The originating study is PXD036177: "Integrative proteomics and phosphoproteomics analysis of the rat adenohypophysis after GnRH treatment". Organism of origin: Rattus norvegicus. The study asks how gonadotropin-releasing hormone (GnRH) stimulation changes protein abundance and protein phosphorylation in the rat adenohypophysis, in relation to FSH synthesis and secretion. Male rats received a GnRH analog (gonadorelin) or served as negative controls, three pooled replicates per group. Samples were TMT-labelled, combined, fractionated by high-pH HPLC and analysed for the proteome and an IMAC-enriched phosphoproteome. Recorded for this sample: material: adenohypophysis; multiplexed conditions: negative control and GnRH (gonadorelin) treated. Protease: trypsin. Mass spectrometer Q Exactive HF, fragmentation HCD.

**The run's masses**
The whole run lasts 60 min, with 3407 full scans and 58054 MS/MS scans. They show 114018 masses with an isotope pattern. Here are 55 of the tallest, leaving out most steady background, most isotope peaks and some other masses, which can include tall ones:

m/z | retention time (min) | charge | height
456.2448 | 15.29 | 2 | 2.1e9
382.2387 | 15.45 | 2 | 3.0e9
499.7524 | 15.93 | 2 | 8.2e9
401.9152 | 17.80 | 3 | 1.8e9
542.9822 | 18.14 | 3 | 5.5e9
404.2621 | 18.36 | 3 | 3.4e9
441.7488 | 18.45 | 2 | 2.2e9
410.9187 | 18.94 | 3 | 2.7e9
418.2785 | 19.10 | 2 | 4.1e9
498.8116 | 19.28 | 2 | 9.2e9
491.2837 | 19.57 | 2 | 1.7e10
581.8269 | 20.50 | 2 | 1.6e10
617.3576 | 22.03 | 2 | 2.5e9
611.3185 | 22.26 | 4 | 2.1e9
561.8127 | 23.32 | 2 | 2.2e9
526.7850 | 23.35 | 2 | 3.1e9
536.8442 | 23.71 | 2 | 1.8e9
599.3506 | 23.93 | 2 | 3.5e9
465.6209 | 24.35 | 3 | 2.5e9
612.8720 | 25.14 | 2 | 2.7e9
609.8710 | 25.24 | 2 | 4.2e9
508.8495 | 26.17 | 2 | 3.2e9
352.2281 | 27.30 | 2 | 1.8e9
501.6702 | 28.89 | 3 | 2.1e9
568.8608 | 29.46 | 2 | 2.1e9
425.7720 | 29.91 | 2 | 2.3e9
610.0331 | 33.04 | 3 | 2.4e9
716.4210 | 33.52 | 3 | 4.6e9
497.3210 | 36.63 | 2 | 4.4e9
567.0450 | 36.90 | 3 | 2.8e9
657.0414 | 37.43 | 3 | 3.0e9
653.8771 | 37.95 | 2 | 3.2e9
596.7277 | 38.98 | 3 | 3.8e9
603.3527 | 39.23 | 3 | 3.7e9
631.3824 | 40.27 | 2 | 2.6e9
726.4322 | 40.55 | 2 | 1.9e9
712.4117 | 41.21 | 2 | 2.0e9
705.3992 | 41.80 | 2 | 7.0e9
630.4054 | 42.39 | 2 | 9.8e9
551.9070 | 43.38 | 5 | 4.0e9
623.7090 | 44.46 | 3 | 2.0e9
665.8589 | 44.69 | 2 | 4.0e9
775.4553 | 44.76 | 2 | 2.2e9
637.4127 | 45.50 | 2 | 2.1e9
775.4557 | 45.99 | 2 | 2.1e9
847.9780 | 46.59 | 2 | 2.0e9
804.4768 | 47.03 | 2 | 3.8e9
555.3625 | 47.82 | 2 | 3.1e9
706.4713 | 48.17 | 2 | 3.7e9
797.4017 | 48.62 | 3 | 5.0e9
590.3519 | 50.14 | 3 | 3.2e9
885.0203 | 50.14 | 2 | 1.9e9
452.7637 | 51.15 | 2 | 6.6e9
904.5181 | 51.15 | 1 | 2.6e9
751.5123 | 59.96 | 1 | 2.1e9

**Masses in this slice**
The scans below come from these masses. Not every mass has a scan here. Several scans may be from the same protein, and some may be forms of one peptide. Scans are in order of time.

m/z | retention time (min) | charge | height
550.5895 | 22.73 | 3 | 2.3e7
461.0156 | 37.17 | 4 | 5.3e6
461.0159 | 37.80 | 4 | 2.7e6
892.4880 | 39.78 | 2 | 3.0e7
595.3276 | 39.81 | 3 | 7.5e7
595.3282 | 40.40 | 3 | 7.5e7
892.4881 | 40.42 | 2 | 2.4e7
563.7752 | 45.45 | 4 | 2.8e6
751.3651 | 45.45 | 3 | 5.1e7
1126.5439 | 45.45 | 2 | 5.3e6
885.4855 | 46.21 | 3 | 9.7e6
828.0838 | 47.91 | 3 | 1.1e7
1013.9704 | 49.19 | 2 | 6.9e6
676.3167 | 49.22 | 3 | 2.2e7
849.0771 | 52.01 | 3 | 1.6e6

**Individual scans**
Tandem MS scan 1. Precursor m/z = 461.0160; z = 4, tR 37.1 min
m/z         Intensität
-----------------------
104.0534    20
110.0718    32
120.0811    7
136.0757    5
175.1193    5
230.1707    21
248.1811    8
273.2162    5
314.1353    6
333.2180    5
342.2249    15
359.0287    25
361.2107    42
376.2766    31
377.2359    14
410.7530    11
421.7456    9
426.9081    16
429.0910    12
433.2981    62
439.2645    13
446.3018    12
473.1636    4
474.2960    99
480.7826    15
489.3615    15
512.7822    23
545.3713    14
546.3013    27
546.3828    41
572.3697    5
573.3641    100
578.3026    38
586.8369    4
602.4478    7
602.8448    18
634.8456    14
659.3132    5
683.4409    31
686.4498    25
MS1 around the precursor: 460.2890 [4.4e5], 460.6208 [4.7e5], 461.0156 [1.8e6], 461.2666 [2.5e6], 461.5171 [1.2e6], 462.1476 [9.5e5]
Peptide call: [+229.1629]-MIVIMM[+15.9949]GHHLGK[+229.1629] (confidence 90%) or [+229.1629]-MIVIM[+15.9949]MGHHLGK[+229.1629] (confidence 5%)
The site of the modification is ambiguous.
Protein: a variant or close relative of Hemoglobin subunit beta-1 (Hbb, P02091)
Peak identities for the first candidate: 376.2766 y1 | 433.2981 y2 | 546.3828 y3 | 683.4409 y4 | 342.2249 y4++ | 410.7530 y5++ | 439.2645 y6++ | 512.7822 y7++ | 578.3026 y8++ | 634.8456 y9++ | 361.2107 b1 | 474.2960 b2 | 573.3641 b3 | 686.4498 b4 | 480.7826 y7-CH4SO++ | 546.3013 y8-CH4SO++ | 602.8448 y9-CH4SO++ | 333.2180 a1 | 446.3018 a2 | 545.3713 a3 | 473.1636 int(MM[+15.9949]GH) | 104.0534 imm. M | 110.0718 imm. H | 230.1707 whole tag

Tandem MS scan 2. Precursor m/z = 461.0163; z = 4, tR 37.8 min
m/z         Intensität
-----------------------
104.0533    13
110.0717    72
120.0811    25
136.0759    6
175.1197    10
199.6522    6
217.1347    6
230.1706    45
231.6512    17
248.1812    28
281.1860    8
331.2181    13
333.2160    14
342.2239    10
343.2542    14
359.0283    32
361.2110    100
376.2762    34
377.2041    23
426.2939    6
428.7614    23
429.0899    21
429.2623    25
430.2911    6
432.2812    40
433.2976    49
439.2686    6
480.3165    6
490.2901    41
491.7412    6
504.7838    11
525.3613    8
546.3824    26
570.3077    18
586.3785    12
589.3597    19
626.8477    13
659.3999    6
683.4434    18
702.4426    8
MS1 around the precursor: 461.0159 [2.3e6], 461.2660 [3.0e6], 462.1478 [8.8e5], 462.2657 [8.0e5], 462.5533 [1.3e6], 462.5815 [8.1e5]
Same precursor as scan 1. A modification may sit on another residue here, which would move the fragments between the two sites. Shared peaks include scan 1's y1, y2, y3, y4, y4++ and y6++.
Peptide call: [+229.1629]-M[+15.9949]IVIMMGHHLGK[+229.1629] (confidence 99%)
Protein: a variant or close relative of Hemoglobin subunit beta-1 (Hbb, P02091)
Peak identities: 376.2762 y1 | 433.2976 y2 | 546.3824 y3 | 683.4434 y4 | 342.2239 y4++ | 439.2686 y6++ | 504.7838 y7++ | 570.3077 y8++ | 626.8477 y9++ | 377.2041 b1 | 490.2901 b2 | 589.3597 b3 | 702.4426 b4 | 426.2939 b2-CH4SO | 525.3613 b3-CH4SO | 104.0533 imm. M | 110.0717 imm. H | 230.1706 whole tag

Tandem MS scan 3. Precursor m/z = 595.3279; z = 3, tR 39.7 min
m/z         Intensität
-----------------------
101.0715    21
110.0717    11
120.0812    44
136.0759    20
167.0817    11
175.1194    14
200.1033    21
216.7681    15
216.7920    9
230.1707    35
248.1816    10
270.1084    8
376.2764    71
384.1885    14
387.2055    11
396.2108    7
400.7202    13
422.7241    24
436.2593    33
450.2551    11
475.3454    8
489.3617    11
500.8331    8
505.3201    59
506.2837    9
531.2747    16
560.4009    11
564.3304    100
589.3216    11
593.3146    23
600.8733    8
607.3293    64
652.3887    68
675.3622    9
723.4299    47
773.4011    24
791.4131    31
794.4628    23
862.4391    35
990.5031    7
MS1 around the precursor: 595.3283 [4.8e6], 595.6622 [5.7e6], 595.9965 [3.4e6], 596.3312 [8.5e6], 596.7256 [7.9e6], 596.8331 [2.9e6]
Peptide call: [+229.1629]-EFTPSAQAAFQ[+0.9840]K[+229.1629] (confidence 99%)
Protein: a variant or close relative of Hemoglobin subunit beta-1 (Hbb, P02091)
Peak identities: 376.2764 y1 | 505.3201 y2 | 652.3887 y3 | 723.4299 y4 | 794.4628 y5 | 589.3216 y9++ | 506.2837 b2 | 607.3293 b3 | 791.4131 b5 | 862.4391 b6 | 990.5031 b7 | 773.4011 b5-H2O | 200.1033 int(AQ) | 384.1885 int(PSAQ) | 101.0715 imm. Q | 120.0812 imm. F | 230.1707 whole tag

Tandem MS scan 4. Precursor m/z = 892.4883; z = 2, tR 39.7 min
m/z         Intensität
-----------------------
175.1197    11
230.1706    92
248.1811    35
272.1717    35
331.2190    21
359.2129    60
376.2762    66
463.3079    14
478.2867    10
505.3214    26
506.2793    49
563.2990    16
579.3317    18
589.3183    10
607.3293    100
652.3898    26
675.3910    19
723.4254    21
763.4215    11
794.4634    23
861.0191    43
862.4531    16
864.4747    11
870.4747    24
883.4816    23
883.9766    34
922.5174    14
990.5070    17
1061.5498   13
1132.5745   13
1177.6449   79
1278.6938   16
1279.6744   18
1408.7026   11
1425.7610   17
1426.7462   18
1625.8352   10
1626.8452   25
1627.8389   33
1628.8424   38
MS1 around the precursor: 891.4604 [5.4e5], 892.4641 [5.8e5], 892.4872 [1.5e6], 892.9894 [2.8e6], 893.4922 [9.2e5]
Same neutral mass as scan 3, in a different charge state and at about the same time. Shared peaks include scan 3's b6, b7, y1, y2, y3, y4, y5 and y9++.
Peptide call: [+229.1629]-EFTPSAQAAFQ[+0.9840]K[+229.1629] (confidence 99%)
Protein: a variant or close relative of Hemoglobin subunit beta-1 (Hbb, P02091)
Peak identities: 376.2762 y1 | 505.3214 y2 | 652.3898 y3 | 723.4254 y4 | 794.4634 y5 | 922.5174 y6 | 1177.6449 y9 | 589.3183 y9++ | 1278.6938 y10 | 1425.7610 y11 | 359.2129 b1 | 506.2793 b2 | 607.3293 b3 | 862.4531 b6 | 990.5070 b7 | 1061.5498 b8 | 1132.5745 b9 | 1408.7026 b11 | 331.2190 a1 | 478.2867 a2 | 579.3317 a3 | 883.4816 parent-H2O++ | 883.9766 parent-NH3++ | 230.1706 whole tag

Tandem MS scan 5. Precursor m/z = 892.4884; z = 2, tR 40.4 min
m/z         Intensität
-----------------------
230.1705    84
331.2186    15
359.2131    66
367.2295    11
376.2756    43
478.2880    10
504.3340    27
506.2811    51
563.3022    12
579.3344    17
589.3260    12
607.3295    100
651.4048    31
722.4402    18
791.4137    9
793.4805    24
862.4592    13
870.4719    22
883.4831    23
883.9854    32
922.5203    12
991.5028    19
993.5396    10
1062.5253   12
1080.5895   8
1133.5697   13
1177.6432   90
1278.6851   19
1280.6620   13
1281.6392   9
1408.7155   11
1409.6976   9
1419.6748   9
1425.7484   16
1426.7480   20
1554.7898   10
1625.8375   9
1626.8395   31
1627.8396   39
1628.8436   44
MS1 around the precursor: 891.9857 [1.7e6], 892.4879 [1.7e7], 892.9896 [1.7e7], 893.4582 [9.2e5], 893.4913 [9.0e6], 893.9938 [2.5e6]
Same precursor as scan 4. A modification may sit on another residue here, which would move the fragments between the two sites. Recurring here: that scan's b3, b6, y1, y6, y9, y9++, y10 and y11.
Peptide call: [+229.1629]-EFTPSAQ[+0.9840]AAFQK[+229.1629] (confidence 99%)
Protein: a variant or close relative of Hemoglobin subunit beta-1 (Hbb, P02091)
Peak identities: 376.2756 y1 | 504.3340 y2 | 651.4048 y3 | 722.4402 y4 | 793.4805 y5 | 922.5203 y6 | 1080.5895 y8 | 1177.6432 y9 | 589.3260 y9++ | 1278.6851 y10 | 1425.7484 y11 | 359.2131 b1 | 506.2811 b2 | 607.3295 b3 | 791.4137 b5 | 862.4592 b6 | 991.5028 b7 | 1062.5253 b8 | 1133.5697 b9 | 331.2186 a1 | 478.2880 a2 | 579.3344 a3 | 883.4831 parent-H2O++ | 230.1705 whole tag | 883.9854 parent-H2O++ M+1 | 1426.7480 y11 M+1

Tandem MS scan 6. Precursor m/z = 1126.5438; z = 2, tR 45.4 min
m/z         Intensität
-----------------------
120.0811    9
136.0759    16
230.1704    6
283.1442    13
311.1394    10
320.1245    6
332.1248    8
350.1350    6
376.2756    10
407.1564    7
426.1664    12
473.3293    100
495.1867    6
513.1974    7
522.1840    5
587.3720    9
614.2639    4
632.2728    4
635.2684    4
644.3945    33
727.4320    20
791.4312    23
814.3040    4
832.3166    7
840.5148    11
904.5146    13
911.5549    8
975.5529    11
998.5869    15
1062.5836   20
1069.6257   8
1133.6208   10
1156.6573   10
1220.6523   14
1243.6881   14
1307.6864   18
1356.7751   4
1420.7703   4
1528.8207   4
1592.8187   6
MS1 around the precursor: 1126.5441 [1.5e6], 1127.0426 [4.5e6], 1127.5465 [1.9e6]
Peptide call: YFDSFGDLSSASAIM[+15.9949]GNPK[+229.1629] (confidence 99%)
Protein: Hemoglobin subunit beta-1 (Hbb, P02091) (or a close relative)
Peak identities: 376.2756 y1 | 473.3293 y2 | 587.3720 y3 | 644.3945 y4 | 791.4312 y5 | 904.5146 y6 | 975.5529 y7 | 1062.5836 y8 | 1133.6208 y9 | 1220.6523 y10 | 1307.6864 y11 | 1420.7703 y12 | 1592.8187 y14 | 311.1394 b2 | 426.1664 b3 | 513.1974 b4 | 832.3166 b7 | 727.4320 y5-CH4SO | 840.5148 y6-CH4SO | 911.5549 y7-CH4SO | 998.5869 y8-CH4SO | 1069.6257 y9-CH4SO | 1156.6573 y10-CH4SO | 1243.6881 y11-CH4SO | 1356.7751 y12-CH4SO | 1528.8207 y14-CH4SO | 495.1867 b4-H2O | 814.3040 b7-H2O | 283.1442 a2 | 320.1245 int(FGD) | 332.1248 int(FDS-H2O) | 350.1350 int(FDS) | 407.1564 int(DSFG) | 120.0811 imm. F | 136.0759 imm. Y | 230.1704 whole tag

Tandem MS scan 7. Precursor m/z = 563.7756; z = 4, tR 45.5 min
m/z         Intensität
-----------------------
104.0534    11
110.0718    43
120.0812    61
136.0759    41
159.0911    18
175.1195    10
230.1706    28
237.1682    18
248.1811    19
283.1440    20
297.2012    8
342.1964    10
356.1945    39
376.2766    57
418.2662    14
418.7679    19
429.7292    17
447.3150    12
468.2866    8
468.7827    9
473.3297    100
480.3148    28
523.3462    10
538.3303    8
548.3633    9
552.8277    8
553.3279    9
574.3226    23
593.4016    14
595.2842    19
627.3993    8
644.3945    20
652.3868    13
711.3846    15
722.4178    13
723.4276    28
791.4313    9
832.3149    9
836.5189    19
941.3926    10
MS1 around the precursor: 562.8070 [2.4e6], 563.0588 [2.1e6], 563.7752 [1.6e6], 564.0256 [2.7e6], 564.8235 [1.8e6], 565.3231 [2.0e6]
The same neutral mass as scan 6, in a different charge state and at about the same time. Shared peaks include scan 6's b7, y1, y2, y4 and y5.
Peptide call: YFDSFGDLSSASAIM[+15.9949]GNPK[+229.1629] (confidence 90%)
Protein: Hemoglobin subunit beta-1 (Hbb, P02091) (or a close relative)
Peak identities: 376.2766 y1 | 473.3297 y2 | 237.1682 y2++ | 644.3945 y4 | 791.4313 y5 | 832.3149 b7 | 283.1440 a2 | 104.0534 imm. M | 120.0812 imm. F | 136.0759 imm. Y | 230.1706 whole tag

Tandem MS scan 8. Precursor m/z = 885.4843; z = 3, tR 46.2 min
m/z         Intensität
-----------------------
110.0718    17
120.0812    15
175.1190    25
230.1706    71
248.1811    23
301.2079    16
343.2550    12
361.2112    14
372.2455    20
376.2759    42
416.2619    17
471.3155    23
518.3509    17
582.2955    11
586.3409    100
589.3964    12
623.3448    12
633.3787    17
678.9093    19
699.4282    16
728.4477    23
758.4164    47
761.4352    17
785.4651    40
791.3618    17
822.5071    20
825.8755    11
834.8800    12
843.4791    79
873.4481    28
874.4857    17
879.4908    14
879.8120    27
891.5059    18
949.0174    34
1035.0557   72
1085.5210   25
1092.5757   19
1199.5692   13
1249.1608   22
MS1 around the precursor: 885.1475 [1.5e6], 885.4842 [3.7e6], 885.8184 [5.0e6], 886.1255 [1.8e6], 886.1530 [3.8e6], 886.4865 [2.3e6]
Peptide call: [+229.1629]-AAVN[+0.9840]GLWGK[+229.1629]VNPDDVGGEALGR (confidence 95%)
Protein: Hemoglobin subunit beta-1 (Hbb, P02091) (or a close relative)
Peak identities: 175.1190 y1 | 416.2619 y4 | 758.4164 y8 | 873.4481 y9 | 1085.5210 y11 | 1199.5692 y12 | 1035.0557 y18++ | 1092.5757 y19++ | 301.2079 b1 | 372.2455 b2 | 471.3155 b3 | 586.3409 b4 | 678.9093 b9++ | 728.4477 b10++ | 785.4651 b11++ | 891.5059 b13++ | 949.0174 b14++ | 879.4908 parent-H2O+++ | 879.8120 parent-NH3+++ | 230.1706 whole tag

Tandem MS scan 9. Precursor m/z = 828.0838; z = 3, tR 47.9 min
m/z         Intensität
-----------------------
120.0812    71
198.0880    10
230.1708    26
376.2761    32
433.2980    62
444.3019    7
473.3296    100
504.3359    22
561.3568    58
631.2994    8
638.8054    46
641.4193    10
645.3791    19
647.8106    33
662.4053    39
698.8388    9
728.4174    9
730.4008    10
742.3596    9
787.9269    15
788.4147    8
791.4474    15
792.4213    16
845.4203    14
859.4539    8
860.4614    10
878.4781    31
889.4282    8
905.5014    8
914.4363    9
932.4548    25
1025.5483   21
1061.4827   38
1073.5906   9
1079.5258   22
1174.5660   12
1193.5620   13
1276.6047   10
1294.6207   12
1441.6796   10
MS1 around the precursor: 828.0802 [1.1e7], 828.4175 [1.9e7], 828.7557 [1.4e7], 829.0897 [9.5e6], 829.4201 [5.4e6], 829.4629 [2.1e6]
Peptide call: [+229.1629]-YFDSFGDLSSASAIM[+15.9949]GN[+0.9840]PK[+229.1629] (confidence 95%)
Protein: Hemoglobin subunit beta-1 (Hbb, P02091) (or a close relative)
Peak identities: 376.2761 y1 | 473.3296 y2 | 645.3791 y4 | 792.4213 y5 | 905.5014 y6 | 742.3596 b4 | 889.4282 b5 | 1061.4827 b7 | 1174.5660 b8 | 728.4174 y5-CH4SO | 120.0812 imm. F | 230.1708 whole tag

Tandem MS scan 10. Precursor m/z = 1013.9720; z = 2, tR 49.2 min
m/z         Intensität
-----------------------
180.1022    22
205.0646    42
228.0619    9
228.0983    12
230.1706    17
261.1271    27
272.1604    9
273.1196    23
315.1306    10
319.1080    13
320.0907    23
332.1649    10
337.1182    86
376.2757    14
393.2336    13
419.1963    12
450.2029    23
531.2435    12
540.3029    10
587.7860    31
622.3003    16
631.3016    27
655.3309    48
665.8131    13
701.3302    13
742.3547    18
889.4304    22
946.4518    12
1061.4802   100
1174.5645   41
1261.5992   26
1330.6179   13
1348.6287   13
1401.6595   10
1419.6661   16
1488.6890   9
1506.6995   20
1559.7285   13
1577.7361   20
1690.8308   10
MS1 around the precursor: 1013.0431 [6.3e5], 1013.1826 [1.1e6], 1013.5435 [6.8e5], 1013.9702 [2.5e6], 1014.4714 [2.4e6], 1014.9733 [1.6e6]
Compared with scan 9, the neutral mass is about 455.30 Da lighter. The peaks in common include scan 9's b5, b7 and b8. Moved by the same mass: scan 9's y5 to 337.1182 (y3 here), y6 to 450.2029 (y4 here).
Peptide call: [+229.1629]-YFDSFGDLSSASAIM[+15.9949]GN (confidence 99%)
Protein: Hemoglobin subunit beta-1 (Hbb, P02091) (or a close relative)
Peak identities: 337.1182 y3 | 450.2029 y4 | 393.2336 b1 | 540.3029 b2 | 655.3309 b3 | 889.4304 b5 | 946.4518 b6 | 1061.4802 b7 | 1174.5645 b8 | 1261.5992 b9 | 1348.6287 b10 | 1419.6661 b11 | 1506.6995 b12 | 1577.7361 b13 | 1690.8308 b14 | 273.1196 y3-CH4SO | 319.1080 y3-H2O | 320.0907 y3-NH3 | 1330.6179 b10-H2O | 1401.6595 b11-H2O | 1488.6890 b12-H2O | 1559.7285 b13-H2O | 205.0646 int(M[+15.9949]G) | 261.1271 int(IM[+15.9949]) | 272.1604 int(SAI) | 332.1649 int(AIM[+15.9949]) | 419.1963 int(SAIM[+15.9949]) | 230.1706 whole tag

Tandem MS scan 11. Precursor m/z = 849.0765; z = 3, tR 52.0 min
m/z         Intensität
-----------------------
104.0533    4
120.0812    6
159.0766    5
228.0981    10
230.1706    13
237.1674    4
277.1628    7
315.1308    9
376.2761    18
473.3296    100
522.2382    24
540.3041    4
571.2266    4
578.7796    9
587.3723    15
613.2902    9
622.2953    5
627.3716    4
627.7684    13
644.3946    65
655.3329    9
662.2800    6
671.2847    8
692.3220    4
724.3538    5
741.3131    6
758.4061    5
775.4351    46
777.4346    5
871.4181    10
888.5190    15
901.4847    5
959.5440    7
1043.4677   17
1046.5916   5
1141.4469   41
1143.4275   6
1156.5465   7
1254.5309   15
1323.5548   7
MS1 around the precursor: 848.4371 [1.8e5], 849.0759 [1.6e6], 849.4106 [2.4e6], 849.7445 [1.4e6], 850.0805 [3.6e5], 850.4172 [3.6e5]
Compared with scan 7, this peptide measures about 293.13 Da heavier. The peaks in common include that scan's y1, y2, y2++ and y4.
Peptide call: [+229.1629]-YFDS[+79.9663]FGDLSSASAIMGNPK[+229.1629] (confidence 98%)
Protein: Hemoglobin subunit beta-1 (Hbb, P02091) (or a close relative)
Peak identities: 376.2761 y1 | 473.3296 y2 | 237.1674 y2++ | 587.3723 y3 | 644.3946 y4 | 775.4351 y5 | 888.5190 y6 | 1046.5916 y8 | 540.3041 b2 | 655.3329 b3 | 1141.4469 b7 | 1254.5309 b8 | 627.3716 y4-NH3 | 758.4061 y5-NH3 | 724.3538 b4-H3PO4 | 871.4181 b5-H3PO4 | 1043.4677 b7-H3PO4 | 1156.5465 b8-H3PO4 | 1323.5548 b9-H2O | 159.0766 int(SA) | 104.0533 imm. M | 120.0812 imm. F | 230.1706 whole tag

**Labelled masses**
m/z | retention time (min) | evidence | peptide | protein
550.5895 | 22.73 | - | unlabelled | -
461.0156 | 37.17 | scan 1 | [+229.1629]-MIVIMM[+15.9949]GHHLGK[+229.1629] (site uncertain) | a variant or close relative of Hbb
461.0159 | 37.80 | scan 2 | [+229.1629]-M[+15.9949]IVIMMGHHLGK[+229.1629] | a variant or close relative of Hbb
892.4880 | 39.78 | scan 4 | [+229.1629]-EFTPSAQAAFQ[+0.9840]K[+229.1629] | a variant or close relative of Hbb
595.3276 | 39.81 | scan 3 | [+229.1629]-EFTPSAQAAFQ[+0.9840]K[+229.1629] | a variant or close relative of Hbb
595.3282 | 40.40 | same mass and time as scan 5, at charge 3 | [+229.1629]-EFTPSAQ[+0.9840]AAFQK[+229.1629] | a variant or close relative of Hbb
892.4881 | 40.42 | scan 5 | [+229.1629]-EFTPSAQ[+0.9840]AAFQK[+229.1629] | a variant or close relative of Hbb
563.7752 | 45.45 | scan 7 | YFDSFGDLSSASAIM[+15.9949]GNPK[+229.1629] | Hbb (or a close relative)
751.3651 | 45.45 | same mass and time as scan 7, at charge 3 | YFDSFGDLSSASAIM[+15.9949]GNPK[+229.1629] | Hbb (or a close relative)
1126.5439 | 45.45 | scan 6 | YFDSFGDLSSASAIM[+15.9949]GNPK[+229.1629] | Hbb (or a close relative)
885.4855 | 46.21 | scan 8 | [+229.1629]-AAVN[+0.9840]GLWGK[+229.1629]VNPDDVGGEALGR | Hbb (or a close relative)
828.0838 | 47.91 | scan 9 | [+229.1629]-YFDSFGDLSSASAIM[+15.9949]GN[+0.9840]PK[+229.1629] | Hbb (or a close relative)
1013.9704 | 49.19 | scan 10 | [+229.1629]-YFDSFGDLSSASAIM[+15.9949]GN | Hbb (or a close relative)
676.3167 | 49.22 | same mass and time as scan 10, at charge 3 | [+229.1629]-YFDSFGDLSSASAIM[+15.9949]GN | Hbb (or a close relative)
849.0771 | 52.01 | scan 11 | [+229.1629]-YFDS[+79.9663]FGDLSSASAIMGNPK[+229.1629] | Hbb (or a close relative)

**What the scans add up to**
- Scans 1, 2, 3, 4, 5, 6, 7, 8, 9, 10 and 11: 5 peptides of Hemoglobin subunit beta-1 (Hbb, P02091) or of its close relatives.